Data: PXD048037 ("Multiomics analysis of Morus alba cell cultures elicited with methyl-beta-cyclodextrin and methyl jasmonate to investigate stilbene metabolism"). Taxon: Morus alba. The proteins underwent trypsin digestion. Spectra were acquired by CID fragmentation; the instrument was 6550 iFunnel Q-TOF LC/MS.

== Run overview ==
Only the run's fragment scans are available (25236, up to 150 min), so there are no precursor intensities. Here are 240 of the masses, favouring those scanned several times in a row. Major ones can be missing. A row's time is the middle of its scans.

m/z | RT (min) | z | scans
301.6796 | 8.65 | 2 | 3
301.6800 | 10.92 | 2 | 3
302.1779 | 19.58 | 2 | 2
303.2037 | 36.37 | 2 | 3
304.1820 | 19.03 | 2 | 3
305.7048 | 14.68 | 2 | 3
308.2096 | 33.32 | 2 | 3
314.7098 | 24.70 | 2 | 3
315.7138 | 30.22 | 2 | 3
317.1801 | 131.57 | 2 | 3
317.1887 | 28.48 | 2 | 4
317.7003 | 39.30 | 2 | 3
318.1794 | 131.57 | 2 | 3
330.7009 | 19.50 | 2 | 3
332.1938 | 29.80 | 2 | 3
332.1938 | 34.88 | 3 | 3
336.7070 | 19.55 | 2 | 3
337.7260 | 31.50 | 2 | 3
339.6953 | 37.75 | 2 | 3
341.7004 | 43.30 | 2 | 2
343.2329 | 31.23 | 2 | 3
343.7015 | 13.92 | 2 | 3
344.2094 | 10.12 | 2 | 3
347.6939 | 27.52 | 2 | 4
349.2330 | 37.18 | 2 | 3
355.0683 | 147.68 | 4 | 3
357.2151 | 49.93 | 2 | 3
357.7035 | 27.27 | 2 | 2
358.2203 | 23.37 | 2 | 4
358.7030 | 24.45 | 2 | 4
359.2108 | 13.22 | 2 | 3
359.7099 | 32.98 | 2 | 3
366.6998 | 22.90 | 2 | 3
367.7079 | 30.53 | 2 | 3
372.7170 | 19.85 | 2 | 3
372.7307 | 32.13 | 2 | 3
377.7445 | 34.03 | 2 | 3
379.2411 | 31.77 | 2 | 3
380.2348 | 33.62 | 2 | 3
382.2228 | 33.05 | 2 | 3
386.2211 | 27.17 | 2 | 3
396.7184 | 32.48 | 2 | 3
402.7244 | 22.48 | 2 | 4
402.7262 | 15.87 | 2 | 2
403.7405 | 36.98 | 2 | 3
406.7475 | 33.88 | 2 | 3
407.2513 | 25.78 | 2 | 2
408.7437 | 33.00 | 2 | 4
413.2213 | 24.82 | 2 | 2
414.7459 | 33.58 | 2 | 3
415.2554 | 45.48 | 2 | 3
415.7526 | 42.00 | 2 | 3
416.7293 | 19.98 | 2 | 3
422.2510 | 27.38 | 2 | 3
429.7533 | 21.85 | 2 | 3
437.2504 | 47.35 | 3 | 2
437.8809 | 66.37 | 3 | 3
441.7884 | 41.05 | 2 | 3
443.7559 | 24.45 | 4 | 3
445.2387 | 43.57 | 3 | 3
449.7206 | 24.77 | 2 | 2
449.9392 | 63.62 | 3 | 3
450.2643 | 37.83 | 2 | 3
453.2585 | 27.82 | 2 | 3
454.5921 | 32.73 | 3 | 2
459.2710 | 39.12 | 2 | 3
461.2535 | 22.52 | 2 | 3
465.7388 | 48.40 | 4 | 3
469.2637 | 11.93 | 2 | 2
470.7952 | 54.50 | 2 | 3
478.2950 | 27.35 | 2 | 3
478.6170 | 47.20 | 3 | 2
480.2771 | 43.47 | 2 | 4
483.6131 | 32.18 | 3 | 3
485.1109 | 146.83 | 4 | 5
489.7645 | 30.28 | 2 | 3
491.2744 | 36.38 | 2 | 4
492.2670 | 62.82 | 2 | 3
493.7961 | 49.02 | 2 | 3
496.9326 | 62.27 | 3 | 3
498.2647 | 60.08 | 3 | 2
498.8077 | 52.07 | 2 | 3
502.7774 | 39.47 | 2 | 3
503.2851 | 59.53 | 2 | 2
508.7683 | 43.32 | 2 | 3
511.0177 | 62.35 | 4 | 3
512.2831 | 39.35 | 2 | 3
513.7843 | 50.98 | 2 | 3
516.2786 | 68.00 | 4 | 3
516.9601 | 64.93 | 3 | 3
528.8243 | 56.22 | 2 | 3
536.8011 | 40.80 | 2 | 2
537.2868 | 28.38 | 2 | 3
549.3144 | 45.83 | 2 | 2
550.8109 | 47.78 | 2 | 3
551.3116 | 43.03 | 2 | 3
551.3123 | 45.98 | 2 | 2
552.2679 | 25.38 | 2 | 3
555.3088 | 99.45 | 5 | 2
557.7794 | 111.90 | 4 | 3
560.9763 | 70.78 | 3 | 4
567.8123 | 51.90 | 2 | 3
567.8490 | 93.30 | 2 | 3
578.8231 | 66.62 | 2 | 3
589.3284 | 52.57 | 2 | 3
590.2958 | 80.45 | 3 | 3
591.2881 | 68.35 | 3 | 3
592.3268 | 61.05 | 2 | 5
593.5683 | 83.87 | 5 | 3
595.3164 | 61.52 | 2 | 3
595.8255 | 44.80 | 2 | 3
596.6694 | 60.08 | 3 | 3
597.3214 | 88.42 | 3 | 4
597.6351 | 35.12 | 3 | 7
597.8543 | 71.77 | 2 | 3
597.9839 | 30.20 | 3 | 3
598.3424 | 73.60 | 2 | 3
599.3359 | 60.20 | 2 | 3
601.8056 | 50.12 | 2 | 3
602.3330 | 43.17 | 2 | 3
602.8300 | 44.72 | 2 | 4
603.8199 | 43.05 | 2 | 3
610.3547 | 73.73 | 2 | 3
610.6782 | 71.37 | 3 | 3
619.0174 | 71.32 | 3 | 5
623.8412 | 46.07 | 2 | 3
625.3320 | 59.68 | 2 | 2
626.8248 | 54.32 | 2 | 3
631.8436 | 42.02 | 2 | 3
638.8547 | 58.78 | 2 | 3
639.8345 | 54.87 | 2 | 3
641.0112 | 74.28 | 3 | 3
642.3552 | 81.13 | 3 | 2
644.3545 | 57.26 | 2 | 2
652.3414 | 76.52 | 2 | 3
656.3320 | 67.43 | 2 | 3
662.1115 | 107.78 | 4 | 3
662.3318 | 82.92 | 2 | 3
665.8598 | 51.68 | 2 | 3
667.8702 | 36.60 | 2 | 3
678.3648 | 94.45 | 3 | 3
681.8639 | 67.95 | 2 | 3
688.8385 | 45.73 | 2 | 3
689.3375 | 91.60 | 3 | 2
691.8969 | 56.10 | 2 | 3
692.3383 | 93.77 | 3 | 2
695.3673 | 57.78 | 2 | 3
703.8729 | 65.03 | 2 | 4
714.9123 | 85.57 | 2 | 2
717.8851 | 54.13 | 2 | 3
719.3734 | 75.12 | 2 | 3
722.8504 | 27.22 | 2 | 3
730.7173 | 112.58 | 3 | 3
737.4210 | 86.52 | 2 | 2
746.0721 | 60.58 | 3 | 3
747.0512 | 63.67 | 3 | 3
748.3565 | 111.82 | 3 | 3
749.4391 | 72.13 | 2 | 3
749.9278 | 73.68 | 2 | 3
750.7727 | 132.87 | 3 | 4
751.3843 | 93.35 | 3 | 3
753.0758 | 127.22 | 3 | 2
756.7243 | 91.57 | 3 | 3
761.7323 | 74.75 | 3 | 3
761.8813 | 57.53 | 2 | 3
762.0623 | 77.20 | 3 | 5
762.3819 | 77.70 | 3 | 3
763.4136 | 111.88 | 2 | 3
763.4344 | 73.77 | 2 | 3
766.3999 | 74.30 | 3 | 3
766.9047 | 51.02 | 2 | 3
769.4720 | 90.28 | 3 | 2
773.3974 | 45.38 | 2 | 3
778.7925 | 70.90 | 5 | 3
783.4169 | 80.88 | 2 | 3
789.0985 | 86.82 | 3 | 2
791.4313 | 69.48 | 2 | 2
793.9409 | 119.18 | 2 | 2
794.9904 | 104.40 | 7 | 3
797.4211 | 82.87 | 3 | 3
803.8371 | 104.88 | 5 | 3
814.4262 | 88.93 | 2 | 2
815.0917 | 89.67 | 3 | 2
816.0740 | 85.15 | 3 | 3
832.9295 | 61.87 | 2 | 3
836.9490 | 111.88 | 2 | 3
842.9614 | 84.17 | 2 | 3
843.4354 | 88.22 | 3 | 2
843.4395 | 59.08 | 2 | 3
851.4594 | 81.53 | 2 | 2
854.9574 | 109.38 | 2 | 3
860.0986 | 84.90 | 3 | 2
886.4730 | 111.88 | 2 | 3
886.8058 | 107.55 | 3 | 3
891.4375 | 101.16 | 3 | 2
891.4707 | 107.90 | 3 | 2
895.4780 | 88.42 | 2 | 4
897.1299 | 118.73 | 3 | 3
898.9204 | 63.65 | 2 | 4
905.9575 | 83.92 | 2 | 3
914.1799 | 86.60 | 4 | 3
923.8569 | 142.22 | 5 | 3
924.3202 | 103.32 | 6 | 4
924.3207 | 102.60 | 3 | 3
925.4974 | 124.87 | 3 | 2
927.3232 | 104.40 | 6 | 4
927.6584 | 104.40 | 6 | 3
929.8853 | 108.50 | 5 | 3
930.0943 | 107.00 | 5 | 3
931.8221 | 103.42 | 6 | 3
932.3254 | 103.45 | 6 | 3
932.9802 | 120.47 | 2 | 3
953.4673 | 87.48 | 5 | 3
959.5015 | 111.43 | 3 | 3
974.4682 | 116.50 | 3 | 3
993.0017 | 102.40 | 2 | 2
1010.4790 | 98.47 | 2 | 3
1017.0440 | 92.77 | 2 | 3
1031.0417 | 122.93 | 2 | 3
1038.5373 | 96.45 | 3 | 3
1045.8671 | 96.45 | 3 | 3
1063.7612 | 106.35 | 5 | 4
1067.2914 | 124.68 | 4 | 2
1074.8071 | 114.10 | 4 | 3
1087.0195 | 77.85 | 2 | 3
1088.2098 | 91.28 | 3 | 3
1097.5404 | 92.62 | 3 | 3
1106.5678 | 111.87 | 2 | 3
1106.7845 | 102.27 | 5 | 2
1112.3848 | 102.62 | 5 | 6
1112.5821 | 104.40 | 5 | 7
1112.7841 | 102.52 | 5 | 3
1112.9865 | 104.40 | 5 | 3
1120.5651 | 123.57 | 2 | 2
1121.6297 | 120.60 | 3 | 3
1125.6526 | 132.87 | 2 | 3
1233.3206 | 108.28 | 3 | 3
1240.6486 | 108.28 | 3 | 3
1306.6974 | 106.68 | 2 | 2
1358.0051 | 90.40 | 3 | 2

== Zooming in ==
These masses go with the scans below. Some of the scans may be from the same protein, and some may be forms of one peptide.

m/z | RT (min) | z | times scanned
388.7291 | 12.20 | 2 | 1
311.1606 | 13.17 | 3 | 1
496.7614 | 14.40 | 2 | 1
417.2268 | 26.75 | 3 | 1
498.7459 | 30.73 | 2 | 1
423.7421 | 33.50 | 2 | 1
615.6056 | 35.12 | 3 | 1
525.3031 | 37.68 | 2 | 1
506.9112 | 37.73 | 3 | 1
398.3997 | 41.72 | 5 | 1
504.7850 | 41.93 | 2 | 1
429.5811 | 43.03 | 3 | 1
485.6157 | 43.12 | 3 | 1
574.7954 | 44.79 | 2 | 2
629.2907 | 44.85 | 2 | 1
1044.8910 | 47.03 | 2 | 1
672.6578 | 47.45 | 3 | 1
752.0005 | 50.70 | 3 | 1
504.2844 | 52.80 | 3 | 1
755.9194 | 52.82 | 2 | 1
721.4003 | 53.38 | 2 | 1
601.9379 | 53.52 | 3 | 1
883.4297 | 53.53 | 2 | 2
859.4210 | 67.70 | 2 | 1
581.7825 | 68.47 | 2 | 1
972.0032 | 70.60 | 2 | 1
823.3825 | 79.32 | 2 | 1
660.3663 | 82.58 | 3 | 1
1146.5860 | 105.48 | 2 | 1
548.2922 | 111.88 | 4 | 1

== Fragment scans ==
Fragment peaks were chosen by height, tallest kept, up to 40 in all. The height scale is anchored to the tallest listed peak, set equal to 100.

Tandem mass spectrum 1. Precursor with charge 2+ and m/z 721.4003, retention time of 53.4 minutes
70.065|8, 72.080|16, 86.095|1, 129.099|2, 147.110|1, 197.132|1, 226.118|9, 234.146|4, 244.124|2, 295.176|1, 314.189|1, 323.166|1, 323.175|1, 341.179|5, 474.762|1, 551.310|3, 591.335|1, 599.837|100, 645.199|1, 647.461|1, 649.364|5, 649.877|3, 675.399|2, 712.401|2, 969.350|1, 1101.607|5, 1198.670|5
Best match: GSVPPETVLQTVSK
P(correct): 90%
Runners-up: n/a
Ion assignments: 70.065 P immonium | 72.080 V immonium | 86.095 L/I immonium | 147.110 y1 | 226.118 b3-H2O | 234.146 y2 | 244.124 b3 | 323.175 b4-H2O | 341.179 b4 | 551.310 y10^2+ | 591.335 y11-NH3^2+ | 599.837 y11^2+ | 649.364 y12^2+ | 675.399 y6 | 712.401 prec-H2O^2+ | 1101.607 y10 | 1198.670 y11

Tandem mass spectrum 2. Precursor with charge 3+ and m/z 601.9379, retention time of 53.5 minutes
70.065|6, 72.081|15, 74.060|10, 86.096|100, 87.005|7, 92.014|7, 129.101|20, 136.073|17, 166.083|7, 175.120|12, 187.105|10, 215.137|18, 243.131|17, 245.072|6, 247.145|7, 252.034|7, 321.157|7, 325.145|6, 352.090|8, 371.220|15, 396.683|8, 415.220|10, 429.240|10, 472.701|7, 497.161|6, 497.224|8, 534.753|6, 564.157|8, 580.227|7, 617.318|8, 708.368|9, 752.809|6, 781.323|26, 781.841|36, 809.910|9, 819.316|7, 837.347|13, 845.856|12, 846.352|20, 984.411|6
Best match: no peptide assigned

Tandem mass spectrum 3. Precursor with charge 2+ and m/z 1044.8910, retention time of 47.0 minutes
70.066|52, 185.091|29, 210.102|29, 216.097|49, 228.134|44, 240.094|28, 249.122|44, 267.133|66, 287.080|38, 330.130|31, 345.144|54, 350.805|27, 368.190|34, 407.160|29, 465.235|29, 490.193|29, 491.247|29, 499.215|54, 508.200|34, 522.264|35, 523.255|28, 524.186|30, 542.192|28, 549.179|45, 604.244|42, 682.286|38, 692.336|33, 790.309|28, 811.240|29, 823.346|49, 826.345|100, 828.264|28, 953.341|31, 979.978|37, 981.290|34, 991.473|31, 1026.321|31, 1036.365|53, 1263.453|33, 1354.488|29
Best match: TNEYC[Carbamidomethyl]C[Carbamidomethyl]TNGYGSC[Carbamidomethyl]GPTTF
P(correct): 99%
Runners-up: n/a
Ion assignments: 70.066 P immonium | 216.097 b2 | 249.122 y2-H2O | 267.133 y2 | 345.144 b3 | 407.160 internal NEY | 465.235 y4 | 490.193 b4-H2O | 508.200 b4 | 522.264 y5 | 682.286 y6 | 811.240 b6-NH3 | 826.345 y8 | 828.264 b6 | 1026.321 b8-NH3 | 1036.365 prec-NH3^2+ | 1263.453 b10

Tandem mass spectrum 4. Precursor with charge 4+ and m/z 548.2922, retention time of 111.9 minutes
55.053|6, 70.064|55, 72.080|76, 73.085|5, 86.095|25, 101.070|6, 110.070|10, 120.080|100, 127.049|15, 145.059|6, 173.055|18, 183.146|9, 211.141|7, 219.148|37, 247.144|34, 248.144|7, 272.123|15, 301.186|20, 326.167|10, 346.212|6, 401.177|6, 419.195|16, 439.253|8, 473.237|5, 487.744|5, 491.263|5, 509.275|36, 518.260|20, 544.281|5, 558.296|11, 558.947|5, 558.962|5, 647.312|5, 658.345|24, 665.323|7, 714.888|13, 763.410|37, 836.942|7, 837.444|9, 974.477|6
Best match: no confident match

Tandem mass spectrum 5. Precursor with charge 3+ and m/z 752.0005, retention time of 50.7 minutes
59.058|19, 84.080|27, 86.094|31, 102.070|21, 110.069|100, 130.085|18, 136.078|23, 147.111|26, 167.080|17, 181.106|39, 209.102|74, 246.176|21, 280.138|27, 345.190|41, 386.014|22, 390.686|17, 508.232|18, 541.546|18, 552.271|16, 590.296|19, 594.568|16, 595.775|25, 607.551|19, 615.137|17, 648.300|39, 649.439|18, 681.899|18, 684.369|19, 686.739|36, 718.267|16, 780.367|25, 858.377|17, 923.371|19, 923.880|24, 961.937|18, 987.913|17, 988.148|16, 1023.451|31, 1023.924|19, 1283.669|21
Best match: none found

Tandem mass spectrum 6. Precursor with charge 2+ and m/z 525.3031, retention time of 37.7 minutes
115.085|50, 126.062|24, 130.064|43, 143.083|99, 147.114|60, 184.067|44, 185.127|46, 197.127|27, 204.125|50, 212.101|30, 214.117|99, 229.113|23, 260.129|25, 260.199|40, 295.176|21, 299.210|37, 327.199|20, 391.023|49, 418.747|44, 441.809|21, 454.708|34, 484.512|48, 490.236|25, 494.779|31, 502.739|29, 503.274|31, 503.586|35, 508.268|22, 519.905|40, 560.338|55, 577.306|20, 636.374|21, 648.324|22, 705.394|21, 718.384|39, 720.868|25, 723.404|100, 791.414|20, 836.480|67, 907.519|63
Best match: AAALYTQAIK
P(correct): 99%
Runners-up: n/a
Ion assignments: 115.085 a2 | 143.083 b2 | 147.114 y1 | 185.127 internal AL | 214.117 b3 | 260.199 y2 | 327.199 b4 | 418.747 y7^2+ | 560.338 y5 | 705.394 y6-H2O | 723.404 y6 | 836.480 y7 | 907.519 y8

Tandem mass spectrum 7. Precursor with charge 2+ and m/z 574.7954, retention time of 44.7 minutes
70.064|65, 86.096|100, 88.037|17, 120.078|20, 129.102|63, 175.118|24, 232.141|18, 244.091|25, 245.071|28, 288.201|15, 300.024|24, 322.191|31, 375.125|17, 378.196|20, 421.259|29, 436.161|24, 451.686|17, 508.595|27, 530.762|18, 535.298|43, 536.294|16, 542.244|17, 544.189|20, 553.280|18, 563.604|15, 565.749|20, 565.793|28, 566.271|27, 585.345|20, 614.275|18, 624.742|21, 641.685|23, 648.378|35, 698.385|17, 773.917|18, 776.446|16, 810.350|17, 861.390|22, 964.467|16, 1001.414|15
Best match: AGDEQLNVFR
P(correct): 90%
Runners-up: n/a
Ion assignments: 86.096 L/I immonium | 120.078 F immonium | 175.118 y1 | 244.091 b3 | 322.191 y2 | 421.259 y3 | 530.762 y9-NH3^2+ | 535.298 y4 | 565.793 prec-H2O^2+ | 566.271 prec-NH3^2+ | 614.275 b6 | 648.378 y5 | 776.446 y6 | 810.350 b8-NH3

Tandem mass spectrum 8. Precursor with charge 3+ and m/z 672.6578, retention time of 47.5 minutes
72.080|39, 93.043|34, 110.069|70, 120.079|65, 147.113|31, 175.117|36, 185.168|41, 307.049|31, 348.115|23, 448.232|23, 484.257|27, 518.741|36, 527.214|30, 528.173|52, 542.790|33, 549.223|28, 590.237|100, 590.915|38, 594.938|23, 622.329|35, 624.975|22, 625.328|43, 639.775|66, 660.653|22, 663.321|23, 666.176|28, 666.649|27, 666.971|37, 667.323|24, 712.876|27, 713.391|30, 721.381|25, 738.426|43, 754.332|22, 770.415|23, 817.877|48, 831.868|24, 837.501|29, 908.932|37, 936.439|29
Best match: [Formyl]-DFGEDHEALHVVQQHVK
P(correct): 40%
Runners-up: n/a
Ion assignments: 72.080 V immonium | 110.069 H immonium | 120.079 F immonium | 147.113 y1 | 348.115 b3 | 590.237 b10^2+ | 622.329 y5-NH3 | 639.775 b11^2+ | 666.649 prec-H2O^3+ | 666.971 prec-NH3^3+ | 738.426 y6 | 770.415 y13^2+ | 837.501 y7

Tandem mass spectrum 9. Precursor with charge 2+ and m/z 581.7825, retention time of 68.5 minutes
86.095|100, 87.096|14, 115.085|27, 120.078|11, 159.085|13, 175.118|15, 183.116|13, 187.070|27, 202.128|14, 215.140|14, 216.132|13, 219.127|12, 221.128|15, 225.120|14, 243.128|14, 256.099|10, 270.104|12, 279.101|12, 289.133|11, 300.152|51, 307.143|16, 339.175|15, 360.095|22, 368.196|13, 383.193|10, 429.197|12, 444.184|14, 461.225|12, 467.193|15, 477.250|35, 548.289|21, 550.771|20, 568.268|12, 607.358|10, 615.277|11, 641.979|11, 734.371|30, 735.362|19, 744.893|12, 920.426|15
Best match: [Formyl]-TLGEWAGLC[Carbamidomethyl]K
P(correct): 90%
Runners-up: n/a
Ion assignments: 86.095 L/I immonium | 187.070 internal GE | 215.140 a2 | 225.120 b2-H2O | 289.133 y2-H2O | 300.152 b3 | 307.143 y2 | 429.197 b4 | 444.184 internal GEWA | 477.250 y4 | 548.289 y5 | 615.277 b5 | 734.371 y6 | 920.426 y8

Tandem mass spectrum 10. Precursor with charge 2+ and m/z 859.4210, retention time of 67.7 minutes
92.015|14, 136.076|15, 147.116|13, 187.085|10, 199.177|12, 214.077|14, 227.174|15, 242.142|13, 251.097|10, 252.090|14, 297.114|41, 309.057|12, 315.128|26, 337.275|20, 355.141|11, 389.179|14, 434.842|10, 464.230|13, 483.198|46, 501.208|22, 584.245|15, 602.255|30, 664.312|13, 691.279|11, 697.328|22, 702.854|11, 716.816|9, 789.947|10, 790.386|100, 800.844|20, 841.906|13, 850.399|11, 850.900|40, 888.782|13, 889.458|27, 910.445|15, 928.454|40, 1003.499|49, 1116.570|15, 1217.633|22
Best match: [Formyl]-GQTWTLNVPAGTSMAR
P(correct): 40%
Runners-up: n/a
Ion assignments: 297.114 b3-H2O | 315.128 b3 | 389.179 internal TWT | 464.230 y4 | 483.198 b4-H2O | 501.208 b4 | 584.245 b5-H2O | 602.255 b5 | 697.328 b6-H2O | 790.386 y8 | 850.399 prec-H2O^2+ | 850.900 prec-NH3^2+ | 889.458 y9 | 910.445 b8-H2O | 928.454 b8 | 1003.499 y10 | 1116.570 y11 | 1217.633 y12

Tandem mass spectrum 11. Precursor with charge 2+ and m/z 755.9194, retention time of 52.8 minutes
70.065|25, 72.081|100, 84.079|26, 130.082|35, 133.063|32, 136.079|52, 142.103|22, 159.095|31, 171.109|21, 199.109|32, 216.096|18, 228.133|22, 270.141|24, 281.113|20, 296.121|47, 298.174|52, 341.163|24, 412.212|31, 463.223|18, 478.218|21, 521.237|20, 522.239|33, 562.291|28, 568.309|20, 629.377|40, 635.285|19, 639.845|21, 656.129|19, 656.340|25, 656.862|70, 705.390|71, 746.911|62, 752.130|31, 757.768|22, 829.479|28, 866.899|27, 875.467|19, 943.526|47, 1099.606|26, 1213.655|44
Best match: TPVGGGVNSLNVQLR
P(correct): 99%
Runners-up: n/a
Ion assignments: 70.065 P immonium | 72.081 V immonium | 171.109 a2 | 199.109 b2 | 228.133 internal LN | 298.174 b3 | 412.212 b5 | 568.309 b7 | 629.377 y5 | 656.862 y13^2+ | 705.390 y14^2+ | 746.911 prec-H2O^2+ | 829.479 y7 | 943.526 y8 | 1099.606 y10 | 1213.655 y12

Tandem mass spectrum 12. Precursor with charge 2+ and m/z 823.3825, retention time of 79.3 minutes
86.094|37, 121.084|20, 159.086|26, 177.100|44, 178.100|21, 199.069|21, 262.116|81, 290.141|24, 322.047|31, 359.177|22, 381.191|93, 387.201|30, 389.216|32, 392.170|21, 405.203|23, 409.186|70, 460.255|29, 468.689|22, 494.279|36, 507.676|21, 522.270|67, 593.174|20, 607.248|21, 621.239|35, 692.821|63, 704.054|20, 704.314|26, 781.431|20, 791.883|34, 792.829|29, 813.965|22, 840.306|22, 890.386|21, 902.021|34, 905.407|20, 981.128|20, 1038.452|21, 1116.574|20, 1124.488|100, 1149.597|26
Best match: GFGFISFDAEDAVDR
P(correct): 99%
Runners-up: n/a
Ion assignments: 86.094 L/I immonium | 177.100 a2 | 262.116 b3 | 290.141 y2 | 381.191 a4 | 389.216 y3 | 409.186 b4 | 460.255 y4 | 494.279 a5 | 522.270 b5 | 692.821 y12^2+ | 704.314 y6 | 890.386 y8 | 1124.488 y10

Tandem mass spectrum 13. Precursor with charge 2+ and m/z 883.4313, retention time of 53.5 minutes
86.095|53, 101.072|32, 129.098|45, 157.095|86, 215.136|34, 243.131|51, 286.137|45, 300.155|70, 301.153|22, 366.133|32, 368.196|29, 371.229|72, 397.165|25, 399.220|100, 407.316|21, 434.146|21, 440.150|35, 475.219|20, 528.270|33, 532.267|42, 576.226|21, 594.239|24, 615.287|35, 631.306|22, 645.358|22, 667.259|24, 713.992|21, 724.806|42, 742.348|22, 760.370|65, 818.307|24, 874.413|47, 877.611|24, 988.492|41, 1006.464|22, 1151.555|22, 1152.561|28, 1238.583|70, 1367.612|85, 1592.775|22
Best match: LEGVESYDIDIEQQK
P(correct): 99%
Runners-up: n/a
Ion assignments: 86.095 L/I immonium | 157.095 internal GV | 215.136 a2 | 243.131 b2 | 286.137 internal EGV | 300.155 b3 | 399.220 b4 | 528.270 b5 | 532.267 y4 | 615.287 b6 | 645.358 y5 | 760.370 y6 | 874.413 prec-H2O^2+ | 988.492 y8 | 1006.464 b9 | 1151.555 y9 | 1152.561 y9 isotope | 1238.583 y10 | 1367.612 y11

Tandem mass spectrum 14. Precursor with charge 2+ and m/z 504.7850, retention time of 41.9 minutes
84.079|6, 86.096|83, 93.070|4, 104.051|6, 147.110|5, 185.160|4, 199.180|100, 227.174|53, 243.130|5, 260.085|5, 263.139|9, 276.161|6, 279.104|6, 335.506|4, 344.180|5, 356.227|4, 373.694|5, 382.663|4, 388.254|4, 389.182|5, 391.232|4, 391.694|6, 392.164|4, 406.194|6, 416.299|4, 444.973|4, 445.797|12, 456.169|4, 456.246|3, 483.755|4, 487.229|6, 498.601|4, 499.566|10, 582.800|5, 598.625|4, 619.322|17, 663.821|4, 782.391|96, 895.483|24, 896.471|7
Best match: ILYTELEK
P(correct): 90%
Runners-up: n/a
Ion assignments: 84.079 K-NH3 immonium | 86.096 L/I immonium | 147.110 y1 | 199.180 a2 | 227.174 b2 | 243.130 internal EL | 276.161 y2 | 344.180 internal TEL | 391.694 y6^2+ | 619.322 y5 | 782.391 y6 | 895.483 y7

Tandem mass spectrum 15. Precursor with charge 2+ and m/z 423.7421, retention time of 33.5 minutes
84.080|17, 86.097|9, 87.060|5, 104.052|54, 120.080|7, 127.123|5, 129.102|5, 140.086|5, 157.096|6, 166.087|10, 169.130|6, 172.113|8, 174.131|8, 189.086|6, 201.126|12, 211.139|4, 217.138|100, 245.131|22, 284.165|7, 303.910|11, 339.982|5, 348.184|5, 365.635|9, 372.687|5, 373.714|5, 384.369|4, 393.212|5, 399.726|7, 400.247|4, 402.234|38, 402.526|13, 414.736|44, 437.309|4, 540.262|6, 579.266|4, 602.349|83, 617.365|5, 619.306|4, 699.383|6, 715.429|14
Best match: MLTVPSAK
P(correct): 35%
Runners-up: n/a
Ion assignments: 84.080 K-NH3 immonium | 86.097 L/I immonium | 104.052 M immonium | 129.102 y1-H2O | 201.126 y2-NH3 | 217.138 a2 | 245.131 b2 | 402.234 y4 | 414.736 prec-H2O^2+ | 602.349 y6 | 715.429 y7

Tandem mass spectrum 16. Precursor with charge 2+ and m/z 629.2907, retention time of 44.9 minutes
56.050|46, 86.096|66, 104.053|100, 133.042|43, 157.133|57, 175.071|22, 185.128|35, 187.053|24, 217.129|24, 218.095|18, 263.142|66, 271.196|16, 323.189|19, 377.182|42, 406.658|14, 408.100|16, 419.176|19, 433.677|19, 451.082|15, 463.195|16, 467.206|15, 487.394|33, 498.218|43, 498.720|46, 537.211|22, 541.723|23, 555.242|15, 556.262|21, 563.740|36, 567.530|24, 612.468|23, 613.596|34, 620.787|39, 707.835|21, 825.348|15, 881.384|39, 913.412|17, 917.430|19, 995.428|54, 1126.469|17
Best match: ALC[Carbamidomethyl]ADHNVNML
P(correct): 99%
Runners-up: n/a
Ion assignments: 86.096 L/I immonium | 104.053 M immonium | 133.042 C(cam) immonium | 157.133 a2 | 185.128 b2 | 263.142 y2 | 377.182 y3 | 498.218 b9^2+ | 498.720 b9^2+ isotope | 563.740 b10^2+ | 825.348 y7-NH3 | 881.384 b8 | 913.412 y8 | 995.428 b9 | 1126.469 b10

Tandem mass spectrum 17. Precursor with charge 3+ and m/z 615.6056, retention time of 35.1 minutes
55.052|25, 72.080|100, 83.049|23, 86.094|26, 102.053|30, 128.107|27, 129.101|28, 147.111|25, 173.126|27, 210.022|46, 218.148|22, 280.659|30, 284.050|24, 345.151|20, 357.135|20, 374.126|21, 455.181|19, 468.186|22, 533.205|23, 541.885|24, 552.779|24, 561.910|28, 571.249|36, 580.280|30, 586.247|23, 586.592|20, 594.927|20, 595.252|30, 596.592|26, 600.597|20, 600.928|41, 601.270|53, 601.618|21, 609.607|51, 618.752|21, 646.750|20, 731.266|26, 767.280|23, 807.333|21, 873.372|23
Best match: no reliable match

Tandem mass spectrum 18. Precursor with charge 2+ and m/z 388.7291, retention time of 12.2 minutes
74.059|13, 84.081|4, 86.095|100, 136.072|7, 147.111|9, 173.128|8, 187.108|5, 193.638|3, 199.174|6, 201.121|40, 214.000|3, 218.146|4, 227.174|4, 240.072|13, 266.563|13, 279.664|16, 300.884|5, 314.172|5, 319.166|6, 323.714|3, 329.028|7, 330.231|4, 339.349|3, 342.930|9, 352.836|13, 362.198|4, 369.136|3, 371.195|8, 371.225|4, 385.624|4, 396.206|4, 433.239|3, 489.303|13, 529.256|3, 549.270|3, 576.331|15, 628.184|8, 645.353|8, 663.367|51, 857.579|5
Best match: ISSLTQK
P(correct): 90%
Runners-up: n/a
Ion assignments: 74.059 T immonium | 84.081 K-NH3 immonium | 86.095 L/I immonium | 147.111 y1 | 173.128 a2 | 201.121 b2 | 279.664 y5-H2O^2+ | 489.303 y4 | 576.331 y5 | 645.353 y6-H2O | 663.367 y6

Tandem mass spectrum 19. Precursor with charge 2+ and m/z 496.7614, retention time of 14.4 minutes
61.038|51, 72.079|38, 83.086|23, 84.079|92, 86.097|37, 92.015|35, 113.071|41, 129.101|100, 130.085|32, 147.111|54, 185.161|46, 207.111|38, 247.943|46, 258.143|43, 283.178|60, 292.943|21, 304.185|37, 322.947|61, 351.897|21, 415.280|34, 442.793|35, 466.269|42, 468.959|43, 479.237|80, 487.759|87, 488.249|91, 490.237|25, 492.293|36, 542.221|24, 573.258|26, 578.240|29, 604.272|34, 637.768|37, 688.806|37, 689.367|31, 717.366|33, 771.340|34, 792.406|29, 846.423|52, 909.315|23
Best match: FRGENLEK
P(correct): 95%
Runners-up: n/a
Ion assignments: 84.079 K-NH3 immonium | 86.097 L/I immonium | 129.101 y1-H2O | 130.085 y1-NH3 | 147.111 y1 | 258.143 y2-H2O | 487.759 prec-H2O^2+ | 488.249 prec-NH3^2+ | 490.237 b4 | 604.272 b5 | 689.367 a6 | 717.366 b6 | 846.423 b7

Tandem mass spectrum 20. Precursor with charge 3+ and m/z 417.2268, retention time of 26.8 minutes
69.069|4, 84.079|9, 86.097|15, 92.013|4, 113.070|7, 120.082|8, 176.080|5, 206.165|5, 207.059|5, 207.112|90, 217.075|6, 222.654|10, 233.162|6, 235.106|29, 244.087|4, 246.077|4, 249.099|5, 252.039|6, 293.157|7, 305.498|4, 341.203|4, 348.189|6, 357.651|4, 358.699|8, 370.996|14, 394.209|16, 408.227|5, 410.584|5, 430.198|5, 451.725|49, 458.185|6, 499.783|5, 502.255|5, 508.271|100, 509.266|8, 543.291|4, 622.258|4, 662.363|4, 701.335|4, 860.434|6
Best match: no peptide assigned

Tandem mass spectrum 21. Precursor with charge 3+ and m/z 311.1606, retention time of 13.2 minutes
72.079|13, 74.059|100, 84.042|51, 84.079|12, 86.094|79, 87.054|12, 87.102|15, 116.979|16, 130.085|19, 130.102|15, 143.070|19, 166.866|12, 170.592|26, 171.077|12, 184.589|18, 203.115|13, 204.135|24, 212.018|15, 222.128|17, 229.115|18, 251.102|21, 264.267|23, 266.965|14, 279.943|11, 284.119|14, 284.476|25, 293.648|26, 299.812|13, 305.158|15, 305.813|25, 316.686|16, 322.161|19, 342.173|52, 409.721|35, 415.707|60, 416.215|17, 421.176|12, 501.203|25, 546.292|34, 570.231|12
Best match: TFHDLNGK
P(correct): 98%
Runners-up: n/a
Ion assignments: 74.059 y1^2+ | 84.079 K-NH3 immonium | 86.094 L/I immonium | 87.054 N immonium | 130.085 y1-NH3 | 184.589 b3-H2O^2+ | 204.135 y2 | 229.115 internal DL | 251.102 b4^2+ | 305.158 prec-H2O^3+ | 342.173 y6^2+ | 415.707 y7^2+ | 501.203 b4 | 546.292 y5

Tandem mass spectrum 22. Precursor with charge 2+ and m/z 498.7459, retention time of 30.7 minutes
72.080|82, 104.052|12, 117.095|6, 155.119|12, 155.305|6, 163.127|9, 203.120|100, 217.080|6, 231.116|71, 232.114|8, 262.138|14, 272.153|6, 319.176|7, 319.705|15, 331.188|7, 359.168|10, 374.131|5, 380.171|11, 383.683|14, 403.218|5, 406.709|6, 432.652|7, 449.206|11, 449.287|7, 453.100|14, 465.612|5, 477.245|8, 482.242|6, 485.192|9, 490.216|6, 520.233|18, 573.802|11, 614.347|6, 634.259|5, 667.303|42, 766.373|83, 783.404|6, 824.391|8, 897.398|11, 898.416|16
Best match: VMVFSNGDK
P(correct): 98%
Runners-up: n/a
Ion assignments: 72.080 V immonium | 104.052 M immonium | 203.120 a2 | 231.116 b2 | 262.138 y2 | 374.131 internal SNGD | 383.683 y7^2+ | 449.206 y8^2+ | 477.245 b4 | 520.233 y5 | 667.303 y6 | 766.373 y7 | 897.398 y8

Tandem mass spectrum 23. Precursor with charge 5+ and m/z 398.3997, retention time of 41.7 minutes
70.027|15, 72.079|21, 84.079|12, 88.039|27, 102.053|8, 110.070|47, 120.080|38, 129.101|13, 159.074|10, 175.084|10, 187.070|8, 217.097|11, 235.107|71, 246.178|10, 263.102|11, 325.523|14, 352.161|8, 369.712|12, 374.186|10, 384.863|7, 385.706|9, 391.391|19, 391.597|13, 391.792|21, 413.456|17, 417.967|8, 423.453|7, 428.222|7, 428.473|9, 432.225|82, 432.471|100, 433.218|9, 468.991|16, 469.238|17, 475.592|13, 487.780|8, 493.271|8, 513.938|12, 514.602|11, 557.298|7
Best match: DFGEDHEALHVVQQHVK
P(correct): 90%
Runners-up: n/a
Ion assignments: 72.079 V immonium | 88.039 a1 | 110.070 H immonium | 120.080 F immonium | 129.101 y1-H2O | 235.107 a2 | 246.178 y2 | 263.102 b2 | 325.523 y8^3+ | 369.712 y6^2+ | 475.592 y12^3+ | 487.780 y8^2+ | 513.938 y13^3+

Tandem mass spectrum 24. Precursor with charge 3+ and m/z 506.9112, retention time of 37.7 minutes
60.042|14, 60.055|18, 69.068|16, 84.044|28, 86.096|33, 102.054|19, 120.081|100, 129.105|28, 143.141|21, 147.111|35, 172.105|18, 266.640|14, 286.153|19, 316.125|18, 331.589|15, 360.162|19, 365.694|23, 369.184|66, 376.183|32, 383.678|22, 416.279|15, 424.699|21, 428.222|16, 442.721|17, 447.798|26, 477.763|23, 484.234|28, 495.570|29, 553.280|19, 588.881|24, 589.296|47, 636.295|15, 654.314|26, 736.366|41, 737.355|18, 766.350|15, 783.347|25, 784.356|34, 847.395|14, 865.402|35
Best match: GHSASLTEFGGVGDGK
P(correct): 90%
Runners-up: n/a
Ion assignments: 84.044 E-H2O immonium | 86.096 L/I immonium | 102.054 E immonium | 120.081 F immonium | 147.111 y1 | 266.640 y6^2+ | 376.183 y4 | 424.699 y9-NH3^2+ | 553.280 b6 | 589.296 y7 | 654.314 b7 | 736.366 y8 | 847.395 y9-H2O | 865.402 y9

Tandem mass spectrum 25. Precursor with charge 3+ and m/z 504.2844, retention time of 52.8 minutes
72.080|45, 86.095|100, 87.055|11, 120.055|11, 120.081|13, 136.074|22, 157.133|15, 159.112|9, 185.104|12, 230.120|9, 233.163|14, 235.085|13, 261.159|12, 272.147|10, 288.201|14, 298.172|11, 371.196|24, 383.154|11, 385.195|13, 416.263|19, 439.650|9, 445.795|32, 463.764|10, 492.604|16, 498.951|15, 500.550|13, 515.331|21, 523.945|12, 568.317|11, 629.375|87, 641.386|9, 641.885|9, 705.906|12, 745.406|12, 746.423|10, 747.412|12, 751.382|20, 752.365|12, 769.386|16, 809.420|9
Best match: TPVGGGVNSLNVQLR
P(correct): 99%
Runners-up: n/a
Ion assignments: 72.080 V immonium | 86.095 L/I immonium | 87.055 N immonium | 288.201 y2 | 416.263 y3 | 515.331 y4 | 568.317 b7 | 629.375 y5 | 751.382 b9-H2O | 752.365 b9-NH3 | 769.386 b9

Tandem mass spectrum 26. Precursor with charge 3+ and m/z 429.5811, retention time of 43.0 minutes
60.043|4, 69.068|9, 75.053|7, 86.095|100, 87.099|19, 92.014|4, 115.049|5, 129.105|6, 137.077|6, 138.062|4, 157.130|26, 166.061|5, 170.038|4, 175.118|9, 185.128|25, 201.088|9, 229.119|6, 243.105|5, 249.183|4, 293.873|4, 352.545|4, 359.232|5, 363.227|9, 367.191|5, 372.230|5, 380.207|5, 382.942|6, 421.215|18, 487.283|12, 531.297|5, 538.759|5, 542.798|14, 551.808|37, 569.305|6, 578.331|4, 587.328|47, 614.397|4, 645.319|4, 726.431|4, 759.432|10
Best match: LAETLDIEVKR
P(correct): 95%
Runners-up: n/a
Ion assignments: 86.095 L/I immonium | 87.099 L/I immonium isotope | 157.130 a2 | 175.118 y1 | 185.128 b2 | 229.119 internal LD | 487.283 y8^2+ | 542.798 y9-H2O^2+ | 551.808 y9^2+ | 587.328 y10^2+ | 759.432 y6

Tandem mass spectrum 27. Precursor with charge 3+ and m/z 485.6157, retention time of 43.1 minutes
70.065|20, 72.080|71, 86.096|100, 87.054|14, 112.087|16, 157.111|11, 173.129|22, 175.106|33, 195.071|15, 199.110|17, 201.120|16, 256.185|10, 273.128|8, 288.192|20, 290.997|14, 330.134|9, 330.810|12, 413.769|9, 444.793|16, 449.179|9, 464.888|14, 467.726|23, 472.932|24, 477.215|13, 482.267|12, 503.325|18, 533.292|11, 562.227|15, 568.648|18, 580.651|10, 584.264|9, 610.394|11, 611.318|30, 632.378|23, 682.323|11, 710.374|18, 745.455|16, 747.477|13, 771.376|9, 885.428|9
Best match: RVPEEVLESIRK
P(correct): 90%
Runners-up: n/a
Ion assignments: 70.065 P immonium | 72.080 V immonium | 86.096 L/I immonium | 112.087 R-NH3 immonium | 173.129 internal SI-CO | 201.120 internal SI | 413.769 y7-H2O^2+ | 482.267 b4 | 503.325 y4 | 611.318 b5 | 632.378 y5 | 710.374 b6 | 745.455 y6

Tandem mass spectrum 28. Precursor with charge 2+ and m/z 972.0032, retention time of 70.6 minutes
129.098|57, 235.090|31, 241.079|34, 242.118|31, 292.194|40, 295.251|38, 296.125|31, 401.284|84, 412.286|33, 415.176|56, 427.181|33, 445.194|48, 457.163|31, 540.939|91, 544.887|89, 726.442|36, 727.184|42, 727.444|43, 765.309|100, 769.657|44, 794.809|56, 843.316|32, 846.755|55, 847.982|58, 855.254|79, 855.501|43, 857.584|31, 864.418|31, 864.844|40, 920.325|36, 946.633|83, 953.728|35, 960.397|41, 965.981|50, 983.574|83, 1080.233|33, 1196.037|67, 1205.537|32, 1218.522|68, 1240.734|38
Best match: [Acetyl]-ATTEEESAVKEPLDLIR
P(correct): 90%
Runners-up: n/a
Ion assignments: 401.284 y3 | 427.181 b4-H2O | 445.194 b4 | 726.442 y6 | 843.316 b8-H2O | 855.501 y7 | 960.397 b9 | 983.574 y8 | 1240.734 y11

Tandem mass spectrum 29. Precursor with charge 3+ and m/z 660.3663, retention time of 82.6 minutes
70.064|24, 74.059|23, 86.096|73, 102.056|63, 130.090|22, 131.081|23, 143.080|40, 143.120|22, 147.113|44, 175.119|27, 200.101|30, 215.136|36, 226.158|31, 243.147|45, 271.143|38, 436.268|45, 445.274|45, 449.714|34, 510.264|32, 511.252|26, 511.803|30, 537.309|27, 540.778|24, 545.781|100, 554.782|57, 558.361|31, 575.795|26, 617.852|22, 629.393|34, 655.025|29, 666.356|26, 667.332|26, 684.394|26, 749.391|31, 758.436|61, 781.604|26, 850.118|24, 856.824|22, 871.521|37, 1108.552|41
Best match: AAGAPKPDVETAIEALNALK
P(correct): 90%
Runners-up: n/a
Ion assignments: 70.064 P immonium | 74.059 y1^2+ | 86.096 L/I immonium | 143.080 b2 | 147.113 y1 | 200.101 b3 | 271.143 b4 | 436.268 y8^2+ | 445.274 y4 | 510.264 b11-H2O^2+ | 545.781 b12-H2O^2+ | 554.782 b12^2+ | 558.361 y5 | 629.393 y6 | 667.332 b14-NH3^2+ | 758.436 y7 | 871.521 y8 | 1108.552 b12

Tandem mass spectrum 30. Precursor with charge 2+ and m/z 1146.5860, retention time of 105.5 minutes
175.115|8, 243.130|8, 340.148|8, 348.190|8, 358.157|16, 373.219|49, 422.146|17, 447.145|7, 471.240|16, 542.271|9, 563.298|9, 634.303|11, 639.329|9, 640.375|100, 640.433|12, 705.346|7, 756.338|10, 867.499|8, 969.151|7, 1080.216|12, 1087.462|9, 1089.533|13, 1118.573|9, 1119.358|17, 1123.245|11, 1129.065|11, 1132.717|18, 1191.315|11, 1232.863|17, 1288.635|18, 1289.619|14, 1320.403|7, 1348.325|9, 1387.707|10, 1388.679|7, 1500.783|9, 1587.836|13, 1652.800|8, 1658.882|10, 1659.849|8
Best match: ELDLYASLVNC[Carbamidomethyl]FNLPGLPTR
P(correct): 99%
Runners-up: n/a
Ion assignments: 175.115 y1 | 243.130 b2 | 340.148 b3-H2O | 348.190 internal LYA | 358.157 b3 | 373.219 y3 | 422.146 internal NC[Carbamidomethyl]F | 471.240 b4 | 634.303 b5 | 640.375 y6 | 705.346 b6 | 867.499 y8 | 1118.573 b10 | 1288.635 y11 | 1387.707 y12 | 1500.783 y13 | 1587.836 y14 | 1652.800 b14 | 1658.882 y15

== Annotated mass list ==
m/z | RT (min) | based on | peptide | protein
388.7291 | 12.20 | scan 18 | ISSLTQK | Glucosidase 2 subunit beta (W9RVQ3)
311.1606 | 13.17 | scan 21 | TFHDLNGK | Uncharacterized RNA-binding protein (W9S372)
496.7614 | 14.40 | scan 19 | FRGENLEK | Putative aldo-keto reductase 1 (W9RQW4)
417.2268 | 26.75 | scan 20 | unassigned | -
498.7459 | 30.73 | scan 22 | VMVFSNGDK | Glucosidase 2 subunit beta (W9RVQ3)
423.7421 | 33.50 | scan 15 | MLTVPSAK (only a guess) | 40S ribosomal protein S12 (W9R0I8), if the peptide is right
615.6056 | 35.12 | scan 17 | unassigned | -
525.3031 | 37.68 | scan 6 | AAALYTQAIK | Small glutamine-rich tetratricopeptide repeat-containing protein beta (W9QR79)
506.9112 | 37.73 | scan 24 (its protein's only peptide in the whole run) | GHSASLTEFGGVGDGK | Putative polygalacturonase (W9SC71) (rests on one peptide)
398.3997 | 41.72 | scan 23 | DFGEDHEALHVVQQHVK | 40S ribosomal protein S12 (W9R0I8)
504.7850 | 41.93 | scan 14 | ILYTELEK | Putative aldo-keto reductase 1 (W9RQW4)
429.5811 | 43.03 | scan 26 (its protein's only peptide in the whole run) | LAETLDIEVKR | Auxilin-related protein 2 (W9RST2) (rests on one peptide)
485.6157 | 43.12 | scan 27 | RVPEEVLESIRK | Isocitrate dehydrogenase [NAD] regulatory subunit 1 (W9S8T8)
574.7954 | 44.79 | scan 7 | AGDEQLNVFR | glycine--tRNA ligase (W9RM55)
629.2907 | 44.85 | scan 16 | ALC[Carbamidomethyl]ADHNVNML | 40S ribosomal protein S12 (W9R0I8)
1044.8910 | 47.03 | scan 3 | TNEYC[Carbamidomethyl]C[Carbamidomethyl]TNGYGSC[Carbamidomethyl]GPTTF | Osmotin (V5XVK5)
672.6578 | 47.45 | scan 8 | [Formyl]-DFGEDHEALHVVQQHVK (only a guess) | 40S ribosomal protein S12 (W9R0I8), if the peptide is right
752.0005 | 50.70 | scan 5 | unassigned | -
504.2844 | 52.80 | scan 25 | TPVGGGVNSLNVQLR | Isocitrate dehydrogenase [NAD] regulatory subunit 1 (W9S8T8)
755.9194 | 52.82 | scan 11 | TPVGGGVNSLNVQLR | Isocitrate dehydrogenase [NAD] regulatory subunit 1 (W9S8T8)
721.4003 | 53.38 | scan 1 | GSVPPETVLQTVSK | Copper transport protein ATOX1 (W9QGD7)
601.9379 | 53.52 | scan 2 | unassigned | -
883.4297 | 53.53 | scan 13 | LEGVESYDIDIEQQK | Copper transport protein ATOX1 (W9QGD7)
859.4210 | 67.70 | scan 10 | [Formyl]-GQTWTLNVPAGTSMAR (only a guess) | Osmotin (V5XVK5), if the peptide is right
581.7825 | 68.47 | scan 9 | [Formyl]-TLGEWAGLC[Carbamidomethyl]K | 40S ribosomal protein S12 (W9R0I8)
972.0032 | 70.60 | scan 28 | [Acetyl]-ATTEEESAVKEPLDLIR | Sm domain-containing protein (W9S4C7)
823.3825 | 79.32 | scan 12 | GFGFISFDAEDAVDR | Uncharacterized RNA-binding protein (W9S372)
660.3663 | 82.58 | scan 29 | AAGAPKPDVETAIEALNALK | glycine--tRNA ligase (W9RM55)
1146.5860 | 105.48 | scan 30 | ELDLYASLVNC[Carbamidomethyl]FNLPGLPTR | Isocitrate dehydrogenase [NAD] regulatory subunit 1 (W9S8T8)
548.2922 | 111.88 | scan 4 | unassigned | -

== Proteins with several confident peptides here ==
- Scans 1 and 13: 2 peptides of Copper transport protein ATOX1 (L484_018316, W9QGD7, Morus notabilis). These scans cover residues 27-41 and 46-59 of its 106 residues.
- Scans 7 and 29: 2 peptides of glycine--tRNA ligase (L484_013137, W9RM55, Morus notabilis). These scans cover residues 31-50 and 561-570 of its 693 residues.
- Scans 9, 16 and 23: 3 peptides of 40S ribosomal protein S12 (L484_013506, W9R0I8, Morus notabilis). These scans cover residues 77-87, 94-103 and 123-139 of its 141 residues. Scans 8 and 15 may belong here too.
- Scans 11, 25, 27 and 30: 3 peptides of Isocitrate dehydrogenase [NAD] regulatory subunit 1 (L484_006591, W9S8T8, Morus notabilis). These scans cover residues 79-90, 101-115 and 117-136 of its 366 residues.
- Scans 12 and 21: 2 peptides of Uncharacterized RNA-binding protein (L484_003718, W9S372, Morus notabilis). These scans cover residues 152-166 and 171-178 of its 450 residues.
- Scans 14 and 19: 2 peptides of Putative aldo-keto reductase 1 (L484_024588, W9RQW4, Morus notabilis). These scans cover residues 239-246 and 249-256 of its 694 residues.
- Scans 18 and 22: 2 peptides of Glucosidase 2 subunit beta (L484_005066, W9RVQ3, Morus notabilis). These scans cover residues 493-499 and 535-543 of its 611 residues.